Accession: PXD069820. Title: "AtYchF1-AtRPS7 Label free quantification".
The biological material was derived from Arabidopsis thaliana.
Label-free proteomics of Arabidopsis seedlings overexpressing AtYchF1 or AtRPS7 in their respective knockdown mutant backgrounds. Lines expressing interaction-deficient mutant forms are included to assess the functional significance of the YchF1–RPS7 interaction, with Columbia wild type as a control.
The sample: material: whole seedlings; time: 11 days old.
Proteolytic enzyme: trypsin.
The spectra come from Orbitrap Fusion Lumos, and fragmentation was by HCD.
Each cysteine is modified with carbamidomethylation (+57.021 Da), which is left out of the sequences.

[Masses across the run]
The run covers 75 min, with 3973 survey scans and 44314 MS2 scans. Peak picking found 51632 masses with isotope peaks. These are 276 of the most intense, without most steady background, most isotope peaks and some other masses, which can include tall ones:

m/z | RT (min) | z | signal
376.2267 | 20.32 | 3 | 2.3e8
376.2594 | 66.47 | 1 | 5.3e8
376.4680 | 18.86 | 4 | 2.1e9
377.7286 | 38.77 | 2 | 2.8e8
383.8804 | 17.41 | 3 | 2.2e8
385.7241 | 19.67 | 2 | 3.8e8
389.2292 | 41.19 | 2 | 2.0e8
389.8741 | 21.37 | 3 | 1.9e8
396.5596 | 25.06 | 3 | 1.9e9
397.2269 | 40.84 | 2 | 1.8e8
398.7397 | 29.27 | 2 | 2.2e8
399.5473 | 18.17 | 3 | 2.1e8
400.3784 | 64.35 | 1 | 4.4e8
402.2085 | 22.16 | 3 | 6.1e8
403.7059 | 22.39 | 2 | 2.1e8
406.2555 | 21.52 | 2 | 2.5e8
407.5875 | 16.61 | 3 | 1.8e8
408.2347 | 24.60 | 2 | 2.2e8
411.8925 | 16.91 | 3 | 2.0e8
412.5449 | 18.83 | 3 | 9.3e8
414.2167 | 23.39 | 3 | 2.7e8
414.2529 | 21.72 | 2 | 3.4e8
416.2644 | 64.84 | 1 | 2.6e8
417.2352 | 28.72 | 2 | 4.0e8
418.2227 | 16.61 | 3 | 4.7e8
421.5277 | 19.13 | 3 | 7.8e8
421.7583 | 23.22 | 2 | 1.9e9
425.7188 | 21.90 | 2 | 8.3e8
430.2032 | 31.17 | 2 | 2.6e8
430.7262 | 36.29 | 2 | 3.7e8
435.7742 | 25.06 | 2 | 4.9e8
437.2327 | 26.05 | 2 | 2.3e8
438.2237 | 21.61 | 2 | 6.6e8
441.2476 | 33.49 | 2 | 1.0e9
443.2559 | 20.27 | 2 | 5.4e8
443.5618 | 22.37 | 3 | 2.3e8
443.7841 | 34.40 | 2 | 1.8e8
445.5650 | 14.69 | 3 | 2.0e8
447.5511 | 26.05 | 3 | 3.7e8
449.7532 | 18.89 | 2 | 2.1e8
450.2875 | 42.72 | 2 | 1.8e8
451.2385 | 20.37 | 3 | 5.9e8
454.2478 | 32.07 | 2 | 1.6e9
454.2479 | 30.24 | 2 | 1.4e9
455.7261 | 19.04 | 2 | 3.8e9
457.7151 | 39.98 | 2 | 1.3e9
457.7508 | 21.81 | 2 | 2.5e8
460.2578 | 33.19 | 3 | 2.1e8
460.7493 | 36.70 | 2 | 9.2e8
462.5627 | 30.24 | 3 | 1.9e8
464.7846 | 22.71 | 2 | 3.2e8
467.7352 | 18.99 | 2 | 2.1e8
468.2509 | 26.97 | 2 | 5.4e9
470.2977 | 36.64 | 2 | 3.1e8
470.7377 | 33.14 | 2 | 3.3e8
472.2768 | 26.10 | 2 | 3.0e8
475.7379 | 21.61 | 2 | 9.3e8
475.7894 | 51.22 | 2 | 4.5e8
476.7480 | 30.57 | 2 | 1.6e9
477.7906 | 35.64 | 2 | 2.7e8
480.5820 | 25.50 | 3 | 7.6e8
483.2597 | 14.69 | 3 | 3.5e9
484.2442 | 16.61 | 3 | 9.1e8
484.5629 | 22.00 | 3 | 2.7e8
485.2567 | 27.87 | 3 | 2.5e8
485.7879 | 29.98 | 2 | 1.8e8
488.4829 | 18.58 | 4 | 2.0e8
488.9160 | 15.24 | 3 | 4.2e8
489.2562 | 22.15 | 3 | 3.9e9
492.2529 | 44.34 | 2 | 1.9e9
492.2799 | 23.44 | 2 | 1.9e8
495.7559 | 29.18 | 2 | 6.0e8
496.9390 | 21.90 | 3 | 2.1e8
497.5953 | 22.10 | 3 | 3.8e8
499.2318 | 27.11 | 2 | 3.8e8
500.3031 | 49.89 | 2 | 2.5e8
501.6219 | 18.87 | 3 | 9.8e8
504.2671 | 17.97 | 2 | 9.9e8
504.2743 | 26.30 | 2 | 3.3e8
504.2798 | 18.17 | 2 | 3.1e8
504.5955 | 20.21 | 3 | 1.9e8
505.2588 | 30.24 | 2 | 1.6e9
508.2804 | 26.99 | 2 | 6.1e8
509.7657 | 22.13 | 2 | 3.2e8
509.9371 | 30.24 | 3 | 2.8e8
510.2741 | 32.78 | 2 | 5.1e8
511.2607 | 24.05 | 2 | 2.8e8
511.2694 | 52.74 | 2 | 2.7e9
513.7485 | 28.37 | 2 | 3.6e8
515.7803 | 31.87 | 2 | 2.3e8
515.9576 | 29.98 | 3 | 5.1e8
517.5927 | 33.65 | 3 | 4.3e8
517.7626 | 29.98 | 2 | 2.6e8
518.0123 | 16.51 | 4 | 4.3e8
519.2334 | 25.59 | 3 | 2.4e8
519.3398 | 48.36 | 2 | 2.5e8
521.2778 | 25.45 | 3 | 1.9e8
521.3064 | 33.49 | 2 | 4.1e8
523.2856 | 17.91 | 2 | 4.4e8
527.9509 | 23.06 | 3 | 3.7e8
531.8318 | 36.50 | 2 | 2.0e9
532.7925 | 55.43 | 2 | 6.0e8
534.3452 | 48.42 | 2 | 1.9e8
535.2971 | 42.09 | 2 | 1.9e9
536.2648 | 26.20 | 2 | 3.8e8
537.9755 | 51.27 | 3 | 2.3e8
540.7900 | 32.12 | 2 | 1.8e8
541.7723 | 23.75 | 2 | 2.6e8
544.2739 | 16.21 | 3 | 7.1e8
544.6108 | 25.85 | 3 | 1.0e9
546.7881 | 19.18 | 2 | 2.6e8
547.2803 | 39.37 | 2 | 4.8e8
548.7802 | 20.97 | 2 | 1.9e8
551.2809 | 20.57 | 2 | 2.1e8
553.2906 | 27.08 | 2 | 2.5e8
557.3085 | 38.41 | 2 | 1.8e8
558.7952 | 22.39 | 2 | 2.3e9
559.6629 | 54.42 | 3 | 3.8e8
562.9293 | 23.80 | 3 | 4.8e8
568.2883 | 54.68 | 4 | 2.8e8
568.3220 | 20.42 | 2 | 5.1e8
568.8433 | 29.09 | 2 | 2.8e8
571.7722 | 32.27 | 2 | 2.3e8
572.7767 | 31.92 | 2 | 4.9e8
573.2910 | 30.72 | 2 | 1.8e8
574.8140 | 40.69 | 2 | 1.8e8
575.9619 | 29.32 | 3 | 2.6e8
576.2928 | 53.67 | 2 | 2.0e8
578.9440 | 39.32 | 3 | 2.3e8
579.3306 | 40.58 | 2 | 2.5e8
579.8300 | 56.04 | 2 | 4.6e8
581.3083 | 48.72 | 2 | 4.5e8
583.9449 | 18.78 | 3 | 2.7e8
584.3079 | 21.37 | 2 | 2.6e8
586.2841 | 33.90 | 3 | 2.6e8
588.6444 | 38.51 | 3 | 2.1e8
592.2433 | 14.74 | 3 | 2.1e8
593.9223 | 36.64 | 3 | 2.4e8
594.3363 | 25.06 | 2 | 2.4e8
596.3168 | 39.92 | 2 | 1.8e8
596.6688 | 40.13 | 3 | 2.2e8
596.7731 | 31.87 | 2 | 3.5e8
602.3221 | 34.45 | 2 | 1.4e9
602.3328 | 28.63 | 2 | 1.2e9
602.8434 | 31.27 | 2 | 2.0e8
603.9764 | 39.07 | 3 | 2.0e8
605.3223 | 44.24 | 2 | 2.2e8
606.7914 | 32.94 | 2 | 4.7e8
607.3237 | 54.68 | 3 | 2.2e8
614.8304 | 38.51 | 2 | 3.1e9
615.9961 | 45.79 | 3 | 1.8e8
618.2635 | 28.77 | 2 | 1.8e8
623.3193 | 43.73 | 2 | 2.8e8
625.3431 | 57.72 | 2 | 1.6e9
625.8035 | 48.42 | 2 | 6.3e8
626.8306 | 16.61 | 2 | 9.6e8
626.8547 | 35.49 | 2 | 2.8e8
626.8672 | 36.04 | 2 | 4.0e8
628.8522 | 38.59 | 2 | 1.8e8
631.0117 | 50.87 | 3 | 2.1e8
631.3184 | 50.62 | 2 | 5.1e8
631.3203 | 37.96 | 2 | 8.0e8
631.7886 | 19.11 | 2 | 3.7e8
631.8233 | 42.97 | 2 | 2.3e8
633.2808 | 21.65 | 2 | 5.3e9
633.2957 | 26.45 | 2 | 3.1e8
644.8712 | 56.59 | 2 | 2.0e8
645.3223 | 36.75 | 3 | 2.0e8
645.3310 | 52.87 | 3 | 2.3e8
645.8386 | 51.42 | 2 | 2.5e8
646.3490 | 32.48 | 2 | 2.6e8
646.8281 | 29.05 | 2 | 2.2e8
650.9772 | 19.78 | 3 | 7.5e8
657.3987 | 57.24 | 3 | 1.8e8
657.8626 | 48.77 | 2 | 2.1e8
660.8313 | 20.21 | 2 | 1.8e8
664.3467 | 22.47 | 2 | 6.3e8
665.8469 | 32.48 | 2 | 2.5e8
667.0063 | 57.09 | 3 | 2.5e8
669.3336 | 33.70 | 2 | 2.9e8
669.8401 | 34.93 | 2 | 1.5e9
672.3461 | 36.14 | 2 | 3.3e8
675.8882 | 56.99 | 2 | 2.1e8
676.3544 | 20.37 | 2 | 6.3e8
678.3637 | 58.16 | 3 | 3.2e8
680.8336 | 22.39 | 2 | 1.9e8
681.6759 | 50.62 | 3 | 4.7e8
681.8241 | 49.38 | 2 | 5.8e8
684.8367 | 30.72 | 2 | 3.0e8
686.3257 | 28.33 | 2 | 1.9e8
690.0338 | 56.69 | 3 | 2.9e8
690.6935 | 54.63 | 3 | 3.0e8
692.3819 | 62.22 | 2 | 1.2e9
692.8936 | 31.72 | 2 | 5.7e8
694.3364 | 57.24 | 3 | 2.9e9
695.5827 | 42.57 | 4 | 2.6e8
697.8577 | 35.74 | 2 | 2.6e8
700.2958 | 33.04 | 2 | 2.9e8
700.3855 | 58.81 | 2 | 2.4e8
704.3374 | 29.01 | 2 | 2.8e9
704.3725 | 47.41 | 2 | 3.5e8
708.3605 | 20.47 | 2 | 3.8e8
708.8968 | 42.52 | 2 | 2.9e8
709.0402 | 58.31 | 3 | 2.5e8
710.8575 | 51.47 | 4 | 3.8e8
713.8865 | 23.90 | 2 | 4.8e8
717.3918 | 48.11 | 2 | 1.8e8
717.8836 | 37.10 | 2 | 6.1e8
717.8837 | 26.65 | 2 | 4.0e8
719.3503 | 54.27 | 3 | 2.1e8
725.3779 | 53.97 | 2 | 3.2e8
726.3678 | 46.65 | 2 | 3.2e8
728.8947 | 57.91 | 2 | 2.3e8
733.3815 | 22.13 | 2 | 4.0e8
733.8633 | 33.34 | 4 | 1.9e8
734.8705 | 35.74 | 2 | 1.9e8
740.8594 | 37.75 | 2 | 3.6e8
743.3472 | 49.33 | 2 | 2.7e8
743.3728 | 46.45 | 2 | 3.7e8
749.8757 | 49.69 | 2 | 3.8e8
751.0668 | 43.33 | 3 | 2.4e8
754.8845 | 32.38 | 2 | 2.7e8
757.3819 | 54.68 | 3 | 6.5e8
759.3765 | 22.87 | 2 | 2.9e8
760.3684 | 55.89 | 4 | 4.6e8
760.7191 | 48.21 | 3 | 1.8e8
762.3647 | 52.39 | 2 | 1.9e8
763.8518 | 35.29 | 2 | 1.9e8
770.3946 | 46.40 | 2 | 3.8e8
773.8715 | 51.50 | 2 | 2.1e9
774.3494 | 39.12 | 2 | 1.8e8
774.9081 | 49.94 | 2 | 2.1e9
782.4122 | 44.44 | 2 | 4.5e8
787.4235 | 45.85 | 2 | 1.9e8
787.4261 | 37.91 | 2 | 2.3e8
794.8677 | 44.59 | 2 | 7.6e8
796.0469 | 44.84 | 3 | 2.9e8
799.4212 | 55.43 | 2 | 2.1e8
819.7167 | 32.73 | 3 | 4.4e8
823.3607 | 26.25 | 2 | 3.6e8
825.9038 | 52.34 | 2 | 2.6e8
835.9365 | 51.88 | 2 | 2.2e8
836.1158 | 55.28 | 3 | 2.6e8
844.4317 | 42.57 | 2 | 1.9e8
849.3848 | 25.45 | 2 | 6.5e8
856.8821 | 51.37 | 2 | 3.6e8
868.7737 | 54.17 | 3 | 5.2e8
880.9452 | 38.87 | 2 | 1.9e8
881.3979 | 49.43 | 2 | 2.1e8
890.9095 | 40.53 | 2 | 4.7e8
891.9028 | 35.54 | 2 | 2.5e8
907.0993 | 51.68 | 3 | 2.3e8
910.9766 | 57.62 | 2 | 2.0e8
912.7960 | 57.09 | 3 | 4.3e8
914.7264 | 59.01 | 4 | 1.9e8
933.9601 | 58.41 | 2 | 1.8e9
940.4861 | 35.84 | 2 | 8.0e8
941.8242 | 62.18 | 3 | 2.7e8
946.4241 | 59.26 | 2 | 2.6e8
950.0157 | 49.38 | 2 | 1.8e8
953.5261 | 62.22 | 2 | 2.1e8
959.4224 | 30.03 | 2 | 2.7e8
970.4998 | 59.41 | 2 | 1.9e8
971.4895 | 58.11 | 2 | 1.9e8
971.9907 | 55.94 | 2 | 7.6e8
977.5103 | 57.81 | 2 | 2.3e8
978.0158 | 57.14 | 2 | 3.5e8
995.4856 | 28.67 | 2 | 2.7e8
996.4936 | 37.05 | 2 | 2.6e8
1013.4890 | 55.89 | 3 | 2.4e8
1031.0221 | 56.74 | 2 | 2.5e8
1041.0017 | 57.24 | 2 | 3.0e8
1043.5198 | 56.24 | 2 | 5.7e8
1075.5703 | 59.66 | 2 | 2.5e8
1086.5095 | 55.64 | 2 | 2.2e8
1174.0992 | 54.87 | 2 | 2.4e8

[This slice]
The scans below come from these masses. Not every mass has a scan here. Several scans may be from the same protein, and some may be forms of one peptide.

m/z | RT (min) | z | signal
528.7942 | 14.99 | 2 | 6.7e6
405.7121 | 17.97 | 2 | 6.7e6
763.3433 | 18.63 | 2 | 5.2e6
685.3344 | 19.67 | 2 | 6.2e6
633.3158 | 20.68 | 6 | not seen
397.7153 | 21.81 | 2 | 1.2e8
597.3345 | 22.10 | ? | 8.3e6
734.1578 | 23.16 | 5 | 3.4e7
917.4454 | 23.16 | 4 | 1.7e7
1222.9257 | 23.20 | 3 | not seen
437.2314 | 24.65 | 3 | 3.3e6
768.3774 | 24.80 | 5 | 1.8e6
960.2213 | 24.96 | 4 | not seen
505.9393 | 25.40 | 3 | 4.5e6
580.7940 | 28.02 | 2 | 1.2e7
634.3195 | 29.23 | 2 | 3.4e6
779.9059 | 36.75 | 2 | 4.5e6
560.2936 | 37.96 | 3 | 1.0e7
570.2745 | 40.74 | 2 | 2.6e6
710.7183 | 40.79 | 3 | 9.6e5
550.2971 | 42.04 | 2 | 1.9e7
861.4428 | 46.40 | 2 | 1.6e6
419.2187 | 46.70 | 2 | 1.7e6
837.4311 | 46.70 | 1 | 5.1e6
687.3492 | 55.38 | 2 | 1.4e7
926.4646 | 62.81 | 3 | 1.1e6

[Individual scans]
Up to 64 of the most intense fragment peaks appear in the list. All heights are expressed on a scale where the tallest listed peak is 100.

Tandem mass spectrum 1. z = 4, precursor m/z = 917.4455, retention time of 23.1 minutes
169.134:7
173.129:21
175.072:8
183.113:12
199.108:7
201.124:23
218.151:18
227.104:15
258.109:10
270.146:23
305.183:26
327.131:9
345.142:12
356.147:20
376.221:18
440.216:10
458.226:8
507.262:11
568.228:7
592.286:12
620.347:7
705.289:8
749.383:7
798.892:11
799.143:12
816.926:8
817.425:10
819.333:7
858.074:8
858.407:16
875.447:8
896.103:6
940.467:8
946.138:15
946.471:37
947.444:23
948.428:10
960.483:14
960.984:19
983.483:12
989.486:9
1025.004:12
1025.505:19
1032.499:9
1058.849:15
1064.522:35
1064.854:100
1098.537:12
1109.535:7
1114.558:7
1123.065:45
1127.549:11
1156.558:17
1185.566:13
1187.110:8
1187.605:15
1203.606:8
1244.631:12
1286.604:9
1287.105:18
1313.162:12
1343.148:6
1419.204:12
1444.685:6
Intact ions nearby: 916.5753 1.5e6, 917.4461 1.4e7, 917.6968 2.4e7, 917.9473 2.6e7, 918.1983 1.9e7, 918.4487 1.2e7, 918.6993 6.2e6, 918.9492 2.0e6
What it could be:
#1 LSSSTPEEPDHNKPVEGTETATRPATNAELMASAK (confidence 90%)
Source protein: Nodulin-related protein 2 (At1g13930, Q9XI93)
Fragment annotation: y30 3+ isotope = 1064.854, y22 2+ = 1123.065, y27 3+ isotope = 946.471, y30 3+ = 1064.522, y3 = 305.183, b3-H2O = 270.146, b2 = 201.124, a2 = 173.129, internal-PEE = 356.147, y19 2+ isotope = 960.984, y20 2+ isotope = 1025.505, y4 = 376.221, y2 = 218.151, y23 2+ isotope = 1187.605, y27 3+ = 946.138, y19 2+ = 960.483, internal-PDHNK = 592.286, y20 2+ = 1025.004, b2-H2O = 183.113, y5 = 507.262, y16 2+ isotope = 817.425, y12 = 1203.606, b5-H2O = 458.226, y23 2+ = 1187.110, internal-PEEPDH = 705.289, y25 3+ = 875.447, y16 2+ = 816.926, y22-NH3 2+ = 1114.558, y6 = 620.347, internal-PEEPD = 568.228, y7 = 749.383

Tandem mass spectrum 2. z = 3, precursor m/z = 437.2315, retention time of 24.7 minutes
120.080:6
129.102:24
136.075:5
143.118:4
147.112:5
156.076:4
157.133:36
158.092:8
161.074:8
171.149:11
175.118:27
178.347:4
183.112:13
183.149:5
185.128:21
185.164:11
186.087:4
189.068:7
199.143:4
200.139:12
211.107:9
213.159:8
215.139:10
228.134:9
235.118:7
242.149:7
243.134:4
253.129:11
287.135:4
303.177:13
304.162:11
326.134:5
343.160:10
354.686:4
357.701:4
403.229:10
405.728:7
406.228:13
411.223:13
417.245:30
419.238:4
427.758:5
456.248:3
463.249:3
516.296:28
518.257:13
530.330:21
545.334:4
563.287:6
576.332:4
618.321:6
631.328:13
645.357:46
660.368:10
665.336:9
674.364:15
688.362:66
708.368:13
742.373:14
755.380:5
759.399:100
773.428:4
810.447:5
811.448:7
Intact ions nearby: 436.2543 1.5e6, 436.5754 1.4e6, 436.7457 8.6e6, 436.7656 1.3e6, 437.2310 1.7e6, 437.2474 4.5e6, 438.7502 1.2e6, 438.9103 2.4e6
What it could be:
#1 ALGAELHLSDQR (confidence 90%)
Source protein: Bifunctional L-3-cyanoalanine synthase/cysteine synthase D2 (CYSD2, Q9SXS7)
Fragment annotation: a2 = 157.133, y1 = 175.118, b2 = 185.128, b7-H2O = 674.364, y2 = 303.177, b8 2+ = 403.229, y1-NH3 = 158.092, b3 = 242.149, y10 2+ = 563.287, y5 = 618.321, y6 = 755.380

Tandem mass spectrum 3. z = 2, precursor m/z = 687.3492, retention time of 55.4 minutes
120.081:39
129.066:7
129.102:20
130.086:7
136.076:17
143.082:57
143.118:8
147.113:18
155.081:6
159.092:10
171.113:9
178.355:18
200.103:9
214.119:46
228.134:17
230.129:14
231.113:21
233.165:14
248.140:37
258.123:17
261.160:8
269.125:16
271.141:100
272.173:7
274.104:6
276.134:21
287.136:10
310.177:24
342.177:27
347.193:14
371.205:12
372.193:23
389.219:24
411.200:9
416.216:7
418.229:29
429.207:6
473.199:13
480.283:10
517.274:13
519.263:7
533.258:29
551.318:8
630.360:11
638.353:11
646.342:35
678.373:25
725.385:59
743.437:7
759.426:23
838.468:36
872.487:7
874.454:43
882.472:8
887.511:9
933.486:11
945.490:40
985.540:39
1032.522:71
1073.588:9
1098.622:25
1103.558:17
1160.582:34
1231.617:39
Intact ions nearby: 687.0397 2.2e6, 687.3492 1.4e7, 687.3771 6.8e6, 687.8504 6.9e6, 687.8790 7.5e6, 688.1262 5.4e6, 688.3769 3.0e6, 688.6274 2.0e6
What it could be:
#1 [Carbamyl]-VAGASADILDAAEK (confidence 90%)
Source protein: Nodulin-related protein 2 (At1g13930, Q9XI93)
Fragment annotation: b3 = 271.141, y10 = 1032.522, b1 = 143.082, b2 = 214.119, y8 = 874.454, y9 = 945.490, y13 = 1231.617, y6 = 646.342, y12 = 1160.582, y4 = 418.229, y5 = 533.258, b4 = 342.177, y7 = 759.426, y1-H2O = 129.102, y1 = 147.113, y11 = 1103.558, y3 = 347.193, internal-AGAS = 287.136, b5-H2O = 411.200, internal-AGA = 200.103, y1-NH3 = 130.086, internal-AG = 129.066, internal-SAD = 274.104, b5 = 429.207

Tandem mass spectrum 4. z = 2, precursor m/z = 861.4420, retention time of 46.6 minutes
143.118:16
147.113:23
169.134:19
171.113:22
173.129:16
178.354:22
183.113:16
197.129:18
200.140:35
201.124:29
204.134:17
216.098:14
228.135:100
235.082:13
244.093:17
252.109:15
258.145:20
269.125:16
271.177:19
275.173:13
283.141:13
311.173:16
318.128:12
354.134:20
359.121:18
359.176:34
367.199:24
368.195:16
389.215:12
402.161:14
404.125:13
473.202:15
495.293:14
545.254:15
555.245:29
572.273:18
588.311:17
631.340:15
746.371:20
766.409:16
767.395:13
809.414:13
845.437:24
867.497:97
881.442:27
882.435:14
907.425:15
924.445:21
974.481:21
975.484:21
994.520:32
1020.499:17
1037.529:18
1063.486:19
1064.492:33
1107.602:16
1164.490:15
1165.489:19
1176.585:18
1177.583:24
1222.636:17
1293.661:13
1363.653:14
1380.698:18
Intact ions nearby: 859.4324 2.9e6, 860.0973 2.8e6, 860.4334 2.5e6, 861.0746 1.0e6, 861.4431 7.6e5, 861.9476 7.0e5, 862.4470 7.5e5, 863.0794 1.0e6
What it could be: no confident match

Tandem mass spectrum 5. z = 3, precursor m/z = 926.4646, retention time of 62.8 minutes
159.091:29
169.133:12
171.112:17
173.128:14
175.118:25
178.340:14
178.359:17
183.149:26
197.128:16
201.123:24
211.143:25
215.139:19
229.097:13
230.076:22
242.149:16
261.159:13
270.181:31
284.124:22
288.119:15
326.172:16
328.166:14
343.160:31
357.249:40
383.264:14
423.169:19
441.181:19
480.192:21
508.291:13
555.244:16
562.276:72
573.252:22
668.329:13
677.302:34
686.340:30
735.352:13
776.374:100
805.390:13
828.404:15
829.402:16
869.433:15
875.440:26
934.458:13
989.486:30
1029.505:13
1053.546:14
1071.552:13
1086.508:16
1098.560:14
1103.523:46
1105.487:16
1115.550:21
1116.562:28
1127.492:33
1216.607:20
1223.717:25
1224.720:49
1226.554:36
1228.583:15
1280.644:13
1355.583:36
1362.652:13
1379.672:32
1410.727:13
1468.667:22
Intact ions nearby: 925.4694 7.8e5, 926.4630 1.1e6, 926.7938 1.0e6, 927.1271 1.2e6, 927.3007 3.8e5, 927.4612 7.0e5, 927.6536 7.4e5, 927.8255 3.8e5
What it could be:
#1 NDITELIGNTPMVYLNNVVDGCVAR (confidence 90%)
Source protein: Bifunctional L-3-cyanoalanine synthase/cysteine synthase D2 (CYSD2, Q9SXS7)
Fragment annotation: y7 = 776.374, y5 = 562.276, y10 = 1103.523, y6 = 677.302, y12 = 1379.672, b3 = 343.160, y9 = 989.486, b6 = 686.340, y8 = 875.440, y1 = 175.118, b5 = 573.252, b2 = 230.076, y11 = 1216.607, b5-H2O = 555.244, y10-NH3 = 1086.508, internal-PMV = 328.166, y12-NH3 = 1362.652, b6-H2O = 668.329, y14 2+ = 805.390

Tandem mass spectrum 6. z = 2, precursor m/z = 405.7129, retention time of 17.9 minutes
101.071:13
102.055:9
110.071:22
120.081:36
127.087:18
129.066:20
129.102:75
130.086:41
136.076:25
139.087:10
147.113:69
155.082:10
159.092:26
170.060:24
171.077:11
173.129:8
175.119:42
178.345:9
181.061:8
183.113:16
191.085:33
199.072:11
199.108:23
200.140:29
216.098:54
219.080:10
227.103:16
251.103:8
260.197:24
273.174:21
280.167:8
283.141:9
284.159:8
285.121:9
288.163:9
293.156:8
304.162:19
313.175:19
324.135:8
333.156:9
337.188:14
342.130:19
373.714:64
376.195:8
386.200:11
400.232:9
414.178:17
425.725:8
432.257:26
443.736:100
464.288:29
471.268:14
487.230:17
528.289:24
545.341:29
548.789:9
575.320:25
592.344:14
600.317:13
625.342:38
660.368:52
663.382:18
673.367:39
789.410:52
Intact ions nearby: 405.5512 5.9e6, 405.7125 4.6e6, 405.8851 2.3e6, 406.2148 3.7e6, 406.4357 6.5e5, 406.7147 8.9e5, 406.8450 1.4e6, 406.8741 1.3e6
What it could be:
#1 M[Oxidation]AQGFLK (confidence 99%)
Source protein: Nodulin-related protein 2 (At1g13930, Q9XI93)
Fragment annotation: y1-H2O = 129.102, y1 = 147.113, p-CH4SO 2+ = 373.714, y1-NH3 = 130.086, immonium F = 120.081, a2 = 191.085, y4 = 464.288, y5-NH3 = 575.320, y2 = 260.197, y6 = 663.382, b5-CH4SO = 487.230, y5 = 592.344, b6-CH4SO = 600.317, immonium Q = 101.071, b2 = 219.080, b2-CH4SO = 155.082, internal-QGF = 333.156, y5-NH3 2+ = 288.163, b3-CH4SO = 283.141
Another precursor seems to contribute: TNLPEDLKER (3+), giving y1 = 175.119, b2 = 216.098, y2 = 304.162, y3 = 432.257, y4 = 545.341, y5 = 660.368, y6 = 789.410

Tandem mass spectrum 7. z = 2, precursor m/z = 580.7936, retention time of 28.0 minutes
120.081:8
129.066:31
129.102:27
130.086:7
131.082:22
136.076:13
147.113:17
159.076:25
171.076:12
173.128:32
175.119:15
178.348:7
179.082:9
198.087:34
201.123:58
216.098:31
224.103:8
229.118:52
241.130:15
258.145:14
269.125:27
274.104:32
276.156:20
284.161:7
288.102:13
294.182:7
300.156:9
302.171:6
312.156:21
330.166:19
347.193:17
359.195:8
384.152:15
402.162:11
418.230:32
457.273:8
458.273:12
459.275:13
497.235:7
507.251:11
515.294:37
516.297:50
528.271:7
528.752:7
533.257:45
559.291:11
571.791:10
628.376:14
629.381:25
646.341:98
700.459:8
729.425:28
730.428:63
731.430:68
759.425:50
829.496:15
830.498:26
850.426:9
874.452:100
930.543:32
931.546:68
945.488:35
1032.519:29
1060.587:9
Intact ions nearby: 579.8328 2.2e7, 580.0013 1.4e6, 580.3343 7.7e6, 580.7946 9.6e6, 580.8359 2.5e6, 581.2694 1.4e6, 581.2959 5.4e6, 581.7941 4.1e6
Against scan 3, this peptide measures about 213.11 Da lighter. Recurring here: scan 3's y3, y4, y5, y6, y7, y8, y9 and y10. Shifted by that mass: that scan's b4 to 129.066 (b2 here), b5 to 216.098 (b3 here).
What it could be:
#1 GASADILDAAEK (confidence 99%)
Source protein: Nodulin-related protein 2 (At1g13930, Q9XI93)
Fragment annotation: y8 = 874.452, y6 = 646.341, internal-DI-CO = 201.123, internal-DI = 229.118, y7 = 759.425, y5 = 533.257, y9 = 945.488, b3-H2O = 198.087, y4 = 418.230, internal-SAD = 274.104, b3 = 216.098, b2 = 129.066, y10 = 1032.519, b4-H2O = 269.125, y1-H2O = 129.102, internal-AS = 159.076, internal-AS-CO = 131.082, y2 = 276.156, y3-NH3 = 330.166, y1 = 147.113, y3 = 347.193, b5-H2O = 384.152, y2-H2O = 258.145, b5 = 402.162, p-H2O 2+ = 571.791, internal-ADI = 300.156, y1-NH3 = 130.086, b6-H2O = 497.235

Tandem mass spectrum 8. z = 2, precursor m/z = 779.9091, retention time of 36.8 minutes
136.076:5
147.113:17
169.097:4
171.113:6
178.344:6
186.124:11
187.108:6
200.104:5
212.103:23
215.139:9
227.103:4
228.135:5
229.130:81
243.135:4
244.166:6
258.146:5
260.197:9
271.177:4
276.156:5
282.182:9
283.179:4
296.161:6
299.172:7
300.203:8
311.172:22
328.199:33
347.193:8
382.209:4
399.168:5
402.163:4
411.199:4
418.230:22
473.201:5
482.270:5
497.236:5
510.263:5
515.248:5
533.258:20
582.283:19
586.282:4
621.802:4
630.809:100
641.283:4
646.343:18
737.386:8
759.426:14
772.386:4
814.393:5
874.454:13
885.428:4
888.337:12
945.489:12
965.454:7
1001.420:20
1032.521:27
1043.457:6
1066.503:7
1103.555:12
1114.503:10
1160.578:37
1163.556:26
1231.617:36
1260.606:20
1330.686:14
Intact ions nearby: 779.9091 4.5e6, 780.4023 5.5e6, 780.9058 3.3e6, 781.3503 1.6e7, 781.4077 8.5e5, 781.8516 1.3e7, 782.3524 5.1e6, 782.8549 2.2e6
Against scan 3, the neutral mass is about 185.12 Da heavier. Shared peaks include that scan's y6, y7, y8, y9, y10, y11, y12 and y13. Moved by the same mass: scan 3's b1 to 328.199 (b3 here).
What it could be:
#1 GK[Carbamyl]VAGASADILDAAEK (confidence 85%)
Source protein: Nodulin-related protein 2 (At1g13930, Q9XI93)
Fragment annotation: b2 = 229.130, y12 = 1160.578, y13 = 1231.617, b3 = 328.199, y10 = 1032.521, b2-NH3 = 212.103, y4 = 418.230, b3-NH3 = 311.172, y5 = 533.258, y6 = 646.343, y1 = 147.113, y14 = 1330.686, y7 = 759.426, y8 = 874.454, y11 = 1103.555, y9 = 945.489, y3 = 347.193, a3 = 300.203, internal-VAGA = 299.172, internal-VA = 171.113, b6-NH3 = 510.263, internal-AGA = 200.104, internal-VAG = 228.135, y5-H2O = 515.248, y2-H2O = 258.146, y2 = 276.156, b4-NH3 = 382.209, internal-K[Carbamyl]V = 271.177

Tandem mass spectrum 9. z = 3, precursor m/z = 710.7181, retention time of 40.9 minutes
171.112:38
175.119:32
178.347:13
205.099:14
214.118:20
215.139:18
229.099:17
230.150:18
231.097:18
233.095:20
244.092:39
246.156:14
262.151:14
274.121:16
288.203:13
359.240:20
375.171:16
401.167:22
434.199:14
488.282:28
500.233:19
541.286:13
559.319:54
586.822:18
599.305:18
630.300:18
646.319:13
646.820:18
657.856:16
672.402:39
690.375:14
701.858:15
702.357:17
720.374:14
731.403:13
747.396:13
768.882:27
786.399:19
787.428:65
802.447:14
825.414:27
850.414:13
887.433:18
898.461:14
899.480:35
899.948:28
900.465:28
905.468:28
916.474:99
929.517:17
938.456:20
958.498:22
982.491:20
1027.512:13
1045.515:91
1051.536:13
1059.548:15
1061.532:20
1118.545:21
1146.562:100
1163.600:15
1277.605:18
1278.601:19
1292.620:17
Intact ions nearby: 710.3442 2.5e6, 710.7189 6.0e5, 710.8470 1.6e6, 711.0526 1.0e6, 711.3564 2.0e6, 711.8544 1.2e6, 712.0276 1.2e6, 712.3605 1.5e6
What it could be:
#1 DSAGKVDILVAGVGTGGTATGVGK (confidence 60%)
Source protein: Bifunctional L-3-cyanoalanine synthase/cysteine synthase D2 (CYSD2, Q9SXS7), if the peptide is right
Fragment annotation: b9 = 899.480, y11 = 905.468, b8 = 786.399, y8 = 690.375, y9 = 747.396
Another precursor seems to contribute: AAMTEEDLAELAR (2+), giving y1 = 175.119, y2 = 246.156, b3 = 274.121, y3 = 359.240, b4 = 375.171, y4 = 488.282, y5 = 559.319, y6 = 672.402, y7 = 787.428, y8 = 916.474, y9 = 1045.515, y10 = 1146.562, y11 = 1277.605

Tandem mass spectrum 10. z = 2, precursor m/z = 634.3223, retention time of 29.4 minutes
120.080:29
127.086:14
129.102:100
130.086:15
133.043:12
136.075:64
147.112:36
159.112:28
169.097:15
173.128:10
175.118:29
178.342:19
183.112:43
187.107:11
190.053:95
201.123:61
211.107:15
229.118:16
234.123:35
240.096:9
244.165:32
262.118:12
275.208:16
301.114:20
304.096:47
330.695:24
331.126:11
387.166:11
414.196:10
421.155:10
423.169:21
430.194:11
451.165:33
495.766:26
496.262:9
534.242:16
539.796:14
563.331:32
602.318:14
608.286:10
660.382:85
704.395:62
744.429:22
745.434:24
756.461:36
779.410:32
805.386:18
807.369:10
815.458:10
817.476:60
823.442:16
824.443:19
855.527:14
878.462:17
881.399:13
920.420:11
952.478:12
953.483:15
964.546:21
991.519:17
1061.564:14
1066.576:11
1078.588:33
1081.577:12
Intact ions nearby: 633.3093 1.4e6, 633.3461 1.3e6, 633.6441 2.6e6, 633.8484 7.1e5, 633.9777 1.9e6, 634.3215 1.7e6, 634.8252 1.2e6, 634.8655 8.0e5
What it could be:
#1 [Acetyl]-M[Oxidation]NFISDQVKK (confidence 99%)
Source protein: Nodulin-related protein 2 (At1g13930, Q9XI93)
Fragment annotation: y1-H2O = 129.102, b1 = 190.053, y6 = 704.395, y7 = 817.476, b2 = 304.096, y1 = 147.112, y9 = 1078.588, b3 = 451.165, immonium F = 120.080, y8 = 964.546, a3 = 423.169, y2 = 275.208, y1-NH3 = 130.086, p-CH4SO 2+ = 602.318, y9-NH3 = 1061.564, y9 2+ = 539.796, internal-SDQV = 430.194, internal-SDQ = 331.126, b3-CH4SO = 387.166, b2-CH4SO = 240.096
Another precursor seems to contribute: DANIVPGIKVDK (2+), giving b3 = 301.114, b4 = 414.196, y7 = 756.461, y8 = 855.527

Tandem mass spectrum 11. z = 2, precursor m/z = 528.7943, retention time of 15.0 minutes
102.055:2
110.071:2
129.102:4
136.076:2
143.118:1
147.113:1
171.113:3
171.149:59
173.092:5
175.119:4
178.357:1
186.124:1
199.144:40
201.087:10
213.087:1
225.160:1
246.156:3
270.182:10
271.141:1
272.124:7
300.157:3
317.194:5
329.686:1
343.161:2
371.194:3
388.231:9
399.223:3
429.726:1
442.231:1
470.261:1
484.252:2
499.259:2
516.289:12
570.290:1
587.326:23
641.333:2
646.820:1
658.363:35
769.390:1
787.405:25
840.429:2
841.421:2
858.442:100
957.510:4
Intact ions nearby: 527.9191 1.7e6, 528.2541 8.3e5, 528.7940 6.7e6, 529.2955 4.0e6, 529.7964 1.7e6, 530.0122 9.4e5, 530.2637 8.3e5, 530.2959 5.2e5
What it could be:
#1 VVAEAAQAAAR (confidence 99%)
Source protein: Nodulin-related protein 2 (At1g13930, Q9XI93)
Fragment annotation: y9 = 858.442, a2 = 171.149, b2 = 199.144, y7 = 658.363, y8 = 787.405, y6 = 587.326, y5 = 516.289, internal-AE = 201.087, b3 = 270.182, y4 = 388.231, internal-AEA = 272.124, internal-AE-CO = 173.092, y3 = 317.194, y10 = 957.510, y1 = 175.119, internal-VA = 171.113, internal-VAEA = 371.194, internal-VAE = 300.157, b4 = 399.223, y2 = 246.156, immonium E = 102.055, y9-NH3 = 841.421, y9-H2O = 840.429, internal-AEAA = 343.161, y7-NH3 = 641.333, y5-NH3 = 499.259, y8-H2O = 769.390, internal-VA-CO = 143.118, b5 = 470.261, y9 2+ = 429.726, internal-AAQ = 271.141, y7 2+ = 329.686

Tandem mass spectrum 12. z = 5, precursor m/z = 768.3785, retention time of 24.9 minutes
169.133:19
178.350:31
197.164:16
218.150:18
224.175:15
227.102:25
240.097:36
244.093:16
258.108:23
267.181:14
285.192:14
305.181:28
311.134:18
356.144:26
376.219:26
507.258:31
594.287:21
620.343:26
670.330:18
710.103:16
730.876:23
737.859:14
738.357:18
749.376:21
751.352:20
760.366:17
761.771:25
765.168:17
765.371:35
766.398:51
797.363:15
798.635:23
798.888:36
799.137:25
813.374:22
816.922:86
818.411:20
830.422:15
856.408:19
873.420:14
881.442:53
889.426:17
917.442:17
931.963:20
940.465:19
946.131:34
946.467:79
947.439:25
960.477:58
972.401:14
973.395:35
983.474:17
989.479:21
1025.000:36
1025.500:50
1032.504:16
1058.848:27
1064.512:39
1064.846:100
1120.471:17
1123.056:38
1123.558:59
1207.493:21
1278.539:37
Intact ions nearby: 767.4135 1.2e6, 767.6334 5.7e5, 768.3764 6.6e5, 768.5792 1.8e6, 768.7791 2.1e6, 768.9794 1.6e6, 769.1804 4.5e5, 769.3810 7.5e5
Against scan 1, this peptide measures about 171.10 Da heavier. Shared peaks include that scan's y5, y6, y16 2+, y19 2+, y20 2+, y22 2+, y27 3+ and y30 3+.
What it could be:
#1 [Carbamyl]-KLSSSTPEEPDHNKPVEGTETATRPATNAELMASAK (confidence 60%)
#2 K[Carbamyl]LSSSTPEEPDHNKPVEGTETATRPATNAELMASAK (confidence 20%)
Source protein: Nodulin-related protein 2 (At1g13930, Q9XI93), if the peptide is right
Fragment annotation for the leading candidate: y30 3+ isotope = 1064.846, y16 2+ = 816.922, y27 3+ isotope = 946.467, y22 2+ isotope = 1123.558, y19 2+ = 960.477, y17 2+ = 881.442, y15 2+ = 766.398, y20 2+ isotope = 1025.500, y30 3+ = 1064.512, y22 2+ = 1123.056, y20 2+ = 1025.000, y27 3+ = 946.131, y5 = 507.258, y3 = 305.181, y4 = 376.219, y6 = 620.343, internal-PEE = 356.144, y14 2+ = 730.876, y18 2+ = 931.963, b8-NH3 = 856.408, y2 = 218.150, y9-NH3 = 917.442, b2-H2O = 267.181, b2 = 285.192

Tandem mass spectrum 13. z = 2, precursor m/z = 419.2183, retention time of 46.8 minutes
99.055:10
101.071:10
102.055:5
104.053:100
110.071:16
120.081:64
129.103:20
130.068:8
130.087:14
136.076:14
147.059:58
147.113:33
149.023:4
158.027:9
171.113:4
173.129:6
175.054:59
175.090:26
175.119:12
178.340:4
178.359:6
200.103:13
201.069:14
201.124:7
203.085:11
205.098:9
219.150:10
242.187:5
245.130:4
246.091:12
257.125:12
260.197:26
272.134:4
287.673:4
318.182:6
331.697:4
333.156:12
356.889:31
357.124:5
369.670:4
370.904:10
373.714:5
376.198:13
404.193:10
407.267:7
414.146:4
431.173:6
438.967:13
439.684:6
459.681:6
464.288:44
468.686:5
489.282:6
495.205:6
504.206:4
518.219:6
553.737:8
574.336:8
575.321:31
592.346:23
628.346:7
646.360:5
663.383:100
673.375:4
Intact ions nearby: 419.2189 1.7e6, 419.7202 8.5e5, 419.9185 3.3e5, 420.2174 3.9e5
Relative to scan 6, this peptide measures about 27.01 Da heavier. Shared peaks include that scan's y1, y2, y4, y5 and y6. Moved by the same mass: that scan's b2 to 246.091.
What it could be:
#1 [Carbamyl]-MAQGFLK (confidence 90%)
Source protein: Nodulin-related protein 2 (At1g13930, Q9XI93)
Fragment annotation: immonium M = 104.053, y6 = 663.383, immonium F = 120.081, b1 = 175.054, a1 = 147.059, y4 = 464.288, y1 = 147.113, y5-NH3 = 575.321, y2 = 260.197, y5 = 592.346, y1-H2O = 129.103, y1-NH3 = 130.087, internal-AQ = 200.103, internal-QGF = 333.156, internal-AQG = 257.125, b2 = 246.091, internal-AQGF = 404.193, immonium Q = 101.071, internal-GF = 205.098, y3 = 407.267, b4 = 431.173, internal-GFL = 318.182, y6-NH3 = 646.360, b3-NH3 = 357.124, y2-H2O = 242.187, b4-NH3 = 414.146

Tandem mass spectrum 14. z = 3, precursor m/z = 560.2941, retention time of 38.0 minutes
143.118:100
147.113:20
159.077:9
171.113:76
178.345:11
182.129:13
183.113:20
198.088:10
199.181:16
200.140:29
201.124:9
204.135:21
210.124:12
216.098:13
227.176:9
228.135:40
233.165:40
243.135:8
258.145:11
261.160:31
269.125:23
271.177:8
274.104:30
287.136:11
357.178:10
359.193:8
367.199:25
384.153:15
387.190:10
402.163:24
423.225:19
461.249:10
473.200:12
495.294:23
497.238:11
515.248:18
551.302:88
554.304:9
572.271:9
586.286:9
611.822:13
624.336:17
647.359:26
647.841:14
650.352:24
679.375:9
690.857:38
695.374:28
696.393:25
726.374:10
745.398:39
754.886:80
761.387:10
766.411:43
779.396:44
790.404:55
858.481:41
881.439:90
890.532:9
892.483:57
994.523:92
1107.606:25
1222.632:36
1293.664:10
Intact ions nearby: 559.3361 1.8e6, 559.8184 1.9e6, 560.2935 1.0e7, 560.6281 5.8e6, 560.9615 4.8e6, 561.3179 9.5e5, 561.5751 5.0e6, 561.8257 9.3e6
What it could be:
#1 VAGASADILDAAEKYGK (confidence 99%)
Source protein: Nodulin-related protein 2 (At1g13930, Q9XI93)
Fragment annotation: a2 = 143.118, y9 = 994.523, y8 = 881.439, y15 2+ = 754.886, b2 = 171.113, y16 2+ = 790.404, y7 = 766.411, b3 = 228.135, y13 2+ = 690.857, y11 = 1222.632, internal-SAD = 274.104, a3 = 200.140, y6 = 695.374, y10 = 1107.606, y3 = 367.199, y4 = 495.294, y2 = 204.135, y1 = 147.113, y5 = 624.336, internal-IL-CO = 199.181, b14-H2O 2+ = 647.841, internal-GAS = 216.098, y11 2+ = 611.822, b3-H2O = 210.124, internal-EK = 258.145, internal-AGAS = 287.136, y14 2+ = 726.374, y12 = 1293.664, internal-SADI = 387.190, internal-GAS-H2O = 198.088, y10 2+ = 554.304, internal-AS = 159.077, b7 = 572.271, internal-IL = 227.176
Another precursor seems to contribute: QVIENIFEK (2+), giving y3 = 423.225, y5 = 650.352, y6 = 779.396, y7 = 892.483

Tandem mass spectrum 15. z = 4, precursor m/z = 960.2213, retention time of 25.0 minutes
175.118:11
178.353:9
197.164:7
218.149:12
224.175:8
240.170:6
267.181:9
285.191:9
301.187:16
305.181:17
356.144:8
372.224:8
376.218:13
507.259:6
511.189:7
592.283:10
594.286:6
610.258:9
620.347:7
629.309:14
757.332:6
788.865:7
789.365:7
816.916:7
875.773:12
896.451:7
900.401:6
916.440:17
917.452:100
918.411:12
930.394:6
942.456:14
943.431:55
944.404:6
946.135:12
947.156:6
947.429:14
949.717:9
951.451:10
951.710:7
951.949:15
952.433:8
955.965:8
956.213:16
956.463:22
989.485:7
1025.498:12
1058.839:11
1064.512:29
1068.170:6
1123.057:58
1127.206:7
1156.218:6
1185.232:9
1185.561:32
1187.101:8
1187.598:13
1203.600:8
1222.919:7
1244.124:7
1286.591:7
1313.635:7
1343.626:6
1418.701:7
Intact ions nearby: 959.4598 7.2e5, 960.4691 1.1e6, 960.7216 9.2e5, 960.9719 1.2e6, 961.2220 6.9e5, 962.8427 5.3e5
What it could be:
#1 K[Carbamyl]LSSSTPEEPDHNKPVEGTETATRPATNAELMASAK (confidence 25%)
#2 [Carbamyl]-KLSSSTPEEPDHNKPVEGTETATRPATNAELMASAK (confidence 15%)
Source protein: Nodulin-related protein 2 (At1g13930, Q9XI93), if the peptide is right
Fragment annotation for the leading candidate: y22 2+ = 1123.057, y34 3+ isotope = 1185.561, y30 3+ = 1064.512, p-NH3 4+ 2nd isotope = 956.463, y3 = 305.181, p-NH3 4+ isotope = 956.213, b17-NH3 2+ isotope = 951.949, y4 = 376.218, y23 2+ isotope = 1187.598, y2 = 218.149, y27 3+ = 946.135, b17-NH3 2+ = 951.451, internal-PDHNK = 592.283, y34 3+ = 1185.232, b2 = 285.191, b2-H2O = 267.181, internal-PEE = 356.144, b3 = 372.224, p-NH3 4+ = 955.965, y23 2+ = 1187.101, y12 = 1203.600, b14-NH3 2+ isotope = 789.365, y16 2+ = 816.916, y32 3+ = 1127.206, y35 3+ = 1222.919, y27 2+ = 1418.701, b14-NH3 2+ = 788.865, y24 2+ = 1244.124, y6 = 620.347, y5 = 507.259, y33 3+ = 1156.218

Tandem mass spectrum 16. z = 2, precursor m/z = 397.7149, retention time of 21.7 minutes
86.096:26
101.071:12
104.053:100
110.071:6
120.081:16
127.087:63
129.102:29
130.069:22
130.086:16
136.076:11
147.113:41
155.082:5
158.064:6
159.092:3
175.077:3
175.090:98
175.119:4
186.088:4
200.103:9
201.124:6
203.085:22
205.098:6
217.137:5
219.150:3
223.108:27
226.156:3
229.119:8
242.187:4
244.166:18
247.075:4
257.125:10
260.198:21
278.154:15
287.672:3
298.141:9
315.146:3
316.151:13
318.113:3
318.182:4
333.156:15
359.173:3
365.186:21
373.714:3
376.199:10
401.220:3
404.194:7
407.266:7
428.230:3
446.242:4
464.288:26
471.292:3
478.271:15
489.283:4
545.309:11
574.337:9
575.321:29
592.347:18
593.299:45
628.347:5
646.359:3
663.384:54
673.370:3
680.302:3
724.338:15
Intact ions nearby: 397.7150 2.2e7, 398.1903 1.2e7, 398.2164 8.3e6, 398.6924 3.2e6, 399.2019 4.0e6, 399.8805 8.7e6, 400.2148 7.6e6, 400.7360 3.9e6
Compared with scan 6, the neutral mass is about 16.00 Da lighter. Shared peaks include that scan's y1, y2, y4, y5 and y6. Moved by the same mass: scan 6's b2 to 203.085.
What it could be:
#1 MAQGFLK (confidence 99%)
Source protein: Nodulin-related protein 2 (At1g13930, Q9XI93)
Fragment annotation: immonium M = 104.053, a2 = 175.090, y6 = 663.384, y1 = 147.113, y5-NH3 = 575.321, y1-H2O = 129.102, immonium L/I = 86.096, y4 = 464.288, b2 = 203.085, y2 = 260.198, y5 = 592.347, immonium F = 120.081, y1-NH3 = 130.086, internal-QGF = 333.156, immonium Q = 101.071, internal-AQG = 257.125, internal-AQ = 200.103, internal-AQGF = 404.194, y3 = 407.266, internal-GF = 205.098, internal-QGFL = 446.242, y2-H2O = 242.187, internal-QG = 186.088, internal-GFL = 318.182, y6-NH3 = 646.359

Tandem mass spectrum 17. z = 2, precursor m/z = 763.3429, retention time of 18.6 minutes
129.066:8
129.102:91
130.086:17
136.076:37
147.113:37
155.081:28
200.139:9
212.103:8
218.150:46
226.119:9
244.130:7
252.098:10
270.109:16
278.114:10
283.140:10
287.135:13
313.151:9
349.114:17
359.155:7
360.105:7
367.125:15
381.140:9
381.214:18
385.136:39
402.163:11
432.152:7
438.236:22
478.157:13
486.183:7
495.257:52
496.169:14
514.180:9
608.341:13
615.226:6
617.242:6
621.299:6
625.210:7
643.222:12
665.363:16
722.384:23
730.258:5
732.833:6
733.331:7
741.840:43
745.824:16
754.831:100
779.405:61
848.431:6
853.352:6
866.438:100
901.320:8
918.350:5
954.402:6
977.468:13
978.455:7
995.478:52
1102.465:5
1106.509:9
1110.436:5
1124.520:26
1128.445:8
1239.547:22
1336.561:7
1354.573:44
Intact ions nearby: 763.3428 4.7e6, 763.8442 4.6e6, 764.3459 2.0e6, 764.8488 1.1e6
What it could be:
#1 [Carbamyl]-KDDEESGGGLGGYAK (confidence 90%)
Source protein: Nodulin-related protein 2 (At1g13930, Q9XI93)
Fragment annotation: p-NH3 2+ = 754.831, y10 = 866.438, y1-H2O = 129.102, y9 = 779.405, y5 = 495.257, y11 = 995.478, y2 = 218.150, y14 = 1354.573, b3-NH3 = 385.136, immonium Y = 136.076, y1 = 147.113, y12 = 1124.520, y8 = 722.384, y13 = 1239.547, y4 = 438.236, y3 = 381.214, y1-NH3 = 130.086, y7 = 665.363, b2-NH3 = 270.109, y11-H2O = 977.468, b2 = 287.135, y6 = 608.341, b5-NH3 = 643.222, b3 = 402.163, internal-GGY = 278.114, y12-H2O = 1106.509, b4-NH3 = 514.180, y2-H2O = 200.139, b12-NH3 = 1128.445, b9-NH3 = 901.320, y14-H2O = 1336.561, internal-DDE = 360.105, y11-NH3 = 978.455, y10-H2O = 848.431, b6-NH3 = 730.258, b9 = 918.350

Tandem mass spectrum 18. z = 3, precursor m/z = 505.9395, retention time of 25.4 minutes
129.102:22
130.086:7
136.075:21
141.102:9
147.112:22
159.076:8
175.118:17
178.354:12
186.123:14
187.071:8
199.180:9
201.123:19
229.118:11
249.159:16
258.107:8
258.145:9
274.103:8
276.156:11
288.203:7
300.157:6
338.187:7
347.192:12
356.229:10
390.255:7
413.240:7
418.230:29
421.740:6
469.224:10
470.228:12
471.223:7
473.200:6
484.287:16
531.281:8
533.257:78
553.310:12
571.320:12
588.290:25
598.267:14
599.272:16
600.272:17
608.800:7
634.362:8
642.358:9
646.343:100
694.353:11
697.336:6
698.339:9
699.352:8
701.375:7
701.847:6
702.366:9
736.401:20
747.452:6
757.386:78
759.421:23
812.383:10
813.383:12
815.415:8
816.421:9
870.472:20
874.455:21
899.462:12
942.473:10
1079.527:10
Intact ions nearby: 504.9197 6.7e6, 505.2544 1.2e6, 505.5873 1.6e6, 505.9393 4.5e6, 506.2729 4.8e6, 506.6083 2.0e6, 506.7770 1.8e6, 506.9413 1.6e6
Against scan 8, this peptide measures about 43.01 Da lighter. Shared peaks include scan 8's y1, y2, y3, y4, y5, y6, y7 and y8. Moved by the same mass: scan 8's b2 to 186.123.
What it could be:
#1 GKVAGASADILDAAEK (confidence 99%)
Source protein: Nodulin-related protein 2 (At1g13930, Q9XI93)
Fragment annotation: y6 = 646.343, y5 = 533.257, b9 = 757.386, y4 = 418.230, y7 = 759.421, y1 = 147.112, y1-H2O = 129.102, y8 = 874.455, b10 = 870.472, internal-DI-CO = 201.123, b6 = 484.287, b2 = 186.123, b7 = 571.320, y3 = 347.192, b7-H2O = 553.310, y2 = 276.156, internal-DI = 229.118, b4 = 356.229, b8 = 642.358, y2-H2O = 258.145, internal-AD = 187.071, internal-AS = 159.076, internal-SAD = 274.103, internal-DAA = 258.107, y1-NH3 = 130.086, internal-ADIL = 413.240, internal-ADI = 300.157
Another precursor seems to contribute: AGHPPGAINVEMYR (3+), giving y1 = 175.118, y3 = 469.224, b7 = 588.290, y4 = 598.267, y5 = 697.336, b8 = 701.375, b9 = 815.415

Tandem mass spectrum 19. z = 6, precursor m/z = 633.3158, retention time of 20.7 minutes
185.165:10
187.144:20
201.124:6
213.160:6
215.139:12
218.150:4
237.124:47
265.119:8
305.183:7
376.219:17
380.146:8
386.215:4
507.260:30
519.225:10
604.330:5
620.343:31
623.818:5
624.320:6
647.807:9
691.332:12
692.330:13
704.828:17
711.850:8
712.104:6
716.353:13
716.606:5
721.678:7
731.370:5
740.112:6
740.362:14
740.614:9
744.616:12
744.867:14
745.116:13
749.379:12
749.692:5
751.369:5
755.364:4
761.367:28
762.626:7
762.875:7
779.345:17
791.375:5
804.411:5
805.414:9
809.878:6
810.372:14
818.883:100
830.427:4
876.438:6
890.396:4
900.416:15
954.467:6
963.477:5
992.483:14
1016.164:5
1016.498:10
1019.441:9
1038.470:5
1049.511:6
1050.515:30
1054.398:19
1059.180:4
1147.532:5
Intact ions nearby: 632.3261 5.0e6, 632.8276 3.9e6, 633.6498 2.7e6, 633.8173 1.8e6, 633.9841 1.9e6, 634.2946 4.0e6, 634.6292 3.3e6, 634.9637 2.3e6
Against scan 1, the neutral mass is about 128.10 Da heavier. Recurring here: scan 1's y2, y3, y4, y5, y6 and y7.
What it could be:
#1 KLSSSTPEEPDHNKPVEGTETATRPATNAELMASAK (confidence 90%)
Source protein: Nodulin-related protein 2 (At1g13930, Q9XI93)
Fragment annotation: y6 = 620.343, y5 = 507.260, y4 = 376.219, b28 3+ = 992.483, y7 = 749.379, y20-NH3 2+ = 1016.498, y3 = 305.183, b20 3+ = 721.678, b27 3+ = 954.467, y2-NH3 = 201.124, b29 3+ = 1016.164, y7-H2O = 731.370, b6 = 604.330, y2 = 218.150, b8 = 830.427, b21 3+ = 755.364, b30 3+ = 1059.180
Another precursor seems to contribute: TYDLNFKEENNNGSQK (3+), giving b2 = 265.119, b3 = 380.146, y8 = 890.396, y9 = 1019.441, y10 = 1147.532

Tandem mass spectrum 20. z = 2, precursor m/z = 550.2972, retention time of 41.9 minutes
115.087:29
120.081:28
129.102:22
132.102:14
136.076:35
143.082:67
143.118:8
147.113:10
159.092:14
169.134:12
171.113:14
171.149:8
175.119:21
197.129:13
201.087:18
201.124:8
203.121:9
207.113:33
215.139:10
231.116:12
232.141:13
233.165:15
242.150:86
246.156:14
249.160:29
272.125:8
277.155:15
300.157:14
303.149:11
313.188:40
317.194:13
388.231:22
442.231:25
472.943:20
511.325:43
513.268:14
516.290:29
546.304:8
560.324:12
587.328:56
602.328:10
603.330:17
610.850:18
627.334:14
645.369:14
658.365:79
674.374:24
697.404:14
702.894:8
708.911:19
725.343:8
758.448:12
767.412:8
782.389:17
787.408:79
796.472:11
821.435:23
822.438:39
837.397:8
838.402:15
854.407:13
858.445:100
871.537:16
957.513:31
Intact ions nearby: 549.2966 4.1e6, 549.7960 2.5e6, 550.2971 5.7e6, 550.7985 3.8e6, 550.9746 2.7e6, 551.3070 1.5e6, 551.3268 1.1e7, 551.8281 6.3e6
Relative to scan 11, this peptide measures about 43.01 Da heavier. Recurring here: scan 11's y3, y4, y5, y6, y7, y8, y9 and y10. Moved by the same mass: scan 11's b2 to 242.150, b3 to 313.188, b4 to 442.231, b5 to 513.268.
What it could be:
#1 [Carbamyl]-VVAEAAQAAAR (confidence 90%)
Source protein: Nodulin-related protein 2 (At1g13930, Q9XI93)
Fragment annotation: y9 = 858.445, b2 = 242.150, y8 = 787.408, y7 = 658.365, b1 = 143.082, y6 = 587.328, b3 = 313.188, y10 = 957.513, y5 = 516.290, a1 = 115.087, b4 = 442.231, y4 = 388.231, y1 = 175.119, internal-AE = 201.087, b5 = 513.268, y2 = 246.156, internal-VA = 171.113, internal-VAE = 300.157, y3 = 317.194, internal-AEA = 272.125, internal-VA-CO = 143.118

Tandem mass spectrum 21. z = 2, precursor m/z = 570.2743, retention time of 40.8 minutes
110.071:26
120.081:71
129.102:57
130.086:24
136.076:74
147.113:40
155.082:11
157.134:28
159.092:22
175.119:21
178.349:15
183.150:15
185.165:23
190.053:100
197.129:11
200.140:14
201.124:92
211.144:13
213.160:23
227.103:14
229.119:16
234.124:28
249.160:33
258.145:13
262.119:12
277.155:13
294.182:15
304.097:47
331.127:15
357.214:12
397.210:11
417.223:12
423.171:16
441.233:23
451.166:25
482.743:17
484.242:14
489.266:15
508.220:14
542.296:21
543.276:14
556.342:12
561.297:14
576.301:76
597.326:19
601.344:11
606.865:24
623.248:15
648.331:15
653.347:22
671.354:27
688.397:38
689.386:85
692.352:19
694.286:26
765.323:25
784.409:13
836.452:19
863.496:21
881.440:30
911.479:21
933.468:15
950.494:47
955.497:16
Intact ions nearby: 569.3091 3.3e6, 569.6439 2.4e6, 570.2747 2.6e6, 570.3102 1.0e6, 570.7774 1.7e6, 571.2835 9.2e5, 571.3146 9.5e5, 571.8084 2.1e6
Compared with scan 10, the neutral mass is about 128.10 Da lighter. The peaks in common include that scan's b1, b2, b3 and y1. Moved by the same mass: that scan's y6 to 576.301 (y5 here), y7 to 689.386 (y6 here), y8 to 836.452 (y7 here), y9 to 950.494 (y8 here).
What it could be:
#1 [Acetyl]-M[Oxidation]NFISDQVK (confidence 99%)
Source protein: Nodulin-related protein 2 (At1g13930, Q9XI93)
Fragment annotation: b1 = 190.053, y6 = 689.386, y5 = 576.301, immonium F = 120.081, y1-H2O = 129.102, y8 = 950.494, b2 = 304.097, y1 = 147.113, b3 = 451.166, y1-NH3 = 130.086, y7 = 836.452, a3 = 423.171, y4 = 489.266, internal-SDQ = 331.127, y8-NH3 = 933.468, y3-NH3 = 357.214

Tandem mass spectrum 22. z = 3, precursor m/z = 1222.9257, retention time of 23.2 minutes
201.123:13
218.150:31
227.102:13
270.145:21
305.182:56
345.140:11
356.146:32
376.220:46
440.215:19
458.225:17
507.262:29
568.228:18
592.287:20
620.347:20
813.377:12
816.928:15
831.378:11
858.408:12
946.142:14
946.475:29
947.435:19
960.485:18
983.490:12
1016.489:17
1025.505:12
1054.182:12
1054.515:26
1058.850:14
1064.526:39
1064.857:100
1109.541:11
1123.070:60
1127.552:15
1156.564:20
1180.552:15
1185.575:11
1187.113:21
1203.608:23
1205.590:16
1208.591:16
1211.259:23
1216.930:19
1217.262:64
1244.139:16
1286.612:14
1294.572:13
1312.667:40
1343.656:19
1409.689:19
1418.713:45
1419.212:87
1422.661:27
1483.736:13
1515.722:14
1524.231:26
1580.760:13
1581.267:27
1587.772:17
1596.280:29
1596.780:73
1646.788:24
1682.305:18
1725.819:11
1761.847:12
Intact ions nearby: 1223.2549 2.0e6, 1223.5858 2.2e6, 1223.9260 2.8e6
The same neutral mass as scan 1, at another charge and at about the same time. Shared peaks include scan 1's y4, y5, y6, y12, y16 2+, y19 2+, y22 2+ and y23 2+.
What it could be:
#1 LSSSTPEEPDHNKPVEGTETATRPATNAELMASAK (confidence 99%)
Source protein: Nodulin-related protein 2 (At1g13930, Q9XI93)
Fragment annotation: y27 2+ isotope = 1419.212, y30 2+ isotope = 1596.780, p-NH3 3+ = 1217.262, y22 2+ = 1123.070, y3 = 305.182, y4 = 376.220, y27 2+ = 1418.713, y25 2+ = 1312.667, internal-PEE = 356.146, y2 = 218.150, y5 = 507.262, y30 2+ = 1596.280, b30 2+ isotope = 1581.267, b13 = 1422.661, b29 2+ = 1524.231, y31 2+ = 1646.788, y12 = 1203.608, y23 2+ = 1187.113, b3-H2O = 270.145, internal-PDHNK = 592.287, y6 = 620.347, p-H2O 3+ = 1216.930, y27-H2O 2+ = 1409.689, internal-PEEPD = 568.228, y19 2+ = 960.485, y20-NH3 2+ = 1016.489, b5-H2O = 458.225, y30-NH3 2+ = 1587.772, y24 2+ = 1244.139, y16 2+ = 816.928, b29-NH3 2+ = 1515.722, b2 = 201.123, b30 2+ = 1580.760, b12 = 1294.572, internal-PE = 227.102, b8-H2O = 813.377, b8 = 831.378

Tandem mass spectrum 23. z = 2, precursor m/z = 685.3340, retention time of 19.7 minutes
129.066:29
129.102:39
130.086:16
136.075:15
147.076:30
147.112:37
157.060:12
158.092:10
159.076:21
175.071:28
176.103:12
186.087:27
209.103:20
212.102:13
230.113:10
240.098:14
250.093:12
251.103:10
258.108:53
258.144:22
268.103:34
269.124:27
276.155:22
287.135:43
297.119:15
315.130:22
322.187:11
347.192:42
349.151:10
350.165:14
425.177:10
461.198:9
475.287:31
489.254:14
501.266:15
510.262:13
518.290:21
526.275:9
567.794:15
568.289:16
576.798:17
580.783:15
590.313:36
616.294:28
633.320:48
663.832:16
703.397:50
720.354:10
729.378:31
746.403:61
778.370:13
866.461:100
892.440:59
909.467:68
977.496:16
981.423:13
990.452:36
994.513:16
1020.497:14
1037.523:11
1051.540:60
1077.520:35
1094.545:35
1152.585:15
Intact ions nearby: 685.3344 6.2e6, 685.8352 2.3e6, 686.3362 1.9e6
What it could be:
#1 SSTGQYLDK[Carbamyl]AEK (confidence 90%)
Source protein: Nodulin-related protein 2 (At1g13930, Q9XI93)
Fragment annotation: y7 = 909.467, y6 = 746.403, y7-NH3 = 892.440, b3-H2O = 258.108, y5 = 633.320, internal-DK[Carbamyl] = 287.135, y3 = 347.192, y1-H2O = 129.102, y1 = 147.112, y9-NH3 = 1077.520, y9 = 1094.545, y6-NH3 = 729.378, a2 = 147.076, b2 = 175.071, y5-NH3 = 616.294, internal-GQ = 186.087, y2-H2O = 258.144, y2 = 276.155, b4-H2O = 315.130, internal-TG = 159.076, y4 = 518.290, y1-NH3 = 130.086, y4-NH3 = 501.266, immonium Y = 136.075, y8-NH3 = 1020.497, y8-H2O 2+ = 510.262, b2-H2O = 157.060, y8 = 1037.523, internal-GQY = 349.151, internal-GQ-CO = 158.092, b5 = 461.198

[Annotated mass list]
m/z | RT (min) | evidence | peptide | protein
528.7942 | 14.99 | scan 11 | VVAEAAQAAAR | At1g13930
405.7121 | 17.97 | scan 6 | M[Oxidation]AQGFLK | At1g13930
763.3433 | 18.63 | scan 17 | [Carbamyl]-KDDEESGGGLGGYAK | At1g13930
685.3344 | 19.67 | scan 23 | SSTGQYLDK[Carbamyl]AEK | At1g13930
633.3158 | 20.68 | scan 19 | KLSSSTPEEPDHNKPVEGTETATRPATNAELMASAK | At1g13930
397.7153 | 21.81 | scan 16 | MAQGFLK | At1g13930
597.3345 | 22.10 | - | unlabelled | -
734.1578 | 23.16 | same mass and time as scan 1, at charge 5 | LSSSTPEEPDHNKPVEGTETATRPATNAELMASAK | At1g13930
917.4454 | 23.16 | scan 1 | LSSSTPEEPDHNKPVEGTETATRPATNAELMASAK | At1g13930
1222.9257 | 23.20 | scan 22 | LSSSTPEEPDHNKPVEGTETATRPATNAELMASAK | At1g13930
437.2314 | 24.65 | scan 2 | ALGAELHLSDQR | CYSD2
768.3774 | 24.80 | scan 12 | [Carbamyl]-KLSSSTPEEPDHNKPVEGTETATRPATNAELMASAK (uncertain) | At1g13930, if the peptide is right
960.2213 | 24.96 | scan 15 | K[Carbamyl]LSSSTPEEPDHNKPVEGTETATRPATNAELMASAK (only a guess) | At1g13930, if the peptide is right
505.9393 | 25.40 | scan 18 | GKVAGASADILDAAEK | At1g13930
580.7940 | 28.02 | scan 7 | GASADILDAAEK | At1g13930
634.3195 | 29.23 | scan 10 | [Acetyl]-M[Oxidation]NFISDQVKK | At1g13930
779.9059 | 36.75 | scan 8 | GK[Carbamyl]VAGASADILDAAEK | At1g13930
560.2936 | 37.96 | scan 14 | VAGASADILDAAEKYGK | At1g13930
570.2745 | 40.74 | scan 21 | [Acetyl]-M[Oxidation]NFISDQVK | At1g13930
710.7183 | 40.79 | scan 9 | DSAGKVDILVAGVGTGGTATGVGK (uncertain) | CYSD2, if the peptide is right
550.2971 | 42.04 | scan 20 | [Carbamyl]-VVAEAAQAAAR | At1g13930
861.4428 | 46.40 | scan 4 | unlabelled | -
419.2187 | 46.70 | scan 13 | [Carbamyl]-MAQGFLK | At1g13930
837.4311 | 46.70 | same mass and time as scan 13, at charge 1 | [Carbamyl]-MAQGFLK | At1g13930
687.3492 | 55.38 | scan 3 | [Carbamyl]-VAGASADILDAAEK | At1g13930
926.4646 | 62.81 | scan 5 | NDITELIGNTPMVYLNNVVDGCVAR | CYSD2

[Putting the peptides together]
- Scans 1, 3, 6, 7, 8, 10, 11, 13, 14, 16, 17, 18, 19, 20, 21, 22 and 23: 12 peptides of Nodulin-related protein 2 (At1g13930, Q9XI93). These scans cover residues 1-56, 65-83, 88-99 and 134-155 of its 155 residues. Scans 12 and 15 may belong here too.
- Scans 2 and 5: 2 peptides of Bifunctional L-3-cyanoalanine synthase/cysteine synthase D2 (CYSD2, Q9SXS7). These scans cover residues 9-33 and 113-124 of its 323 residues. Scan 9 may belong here too.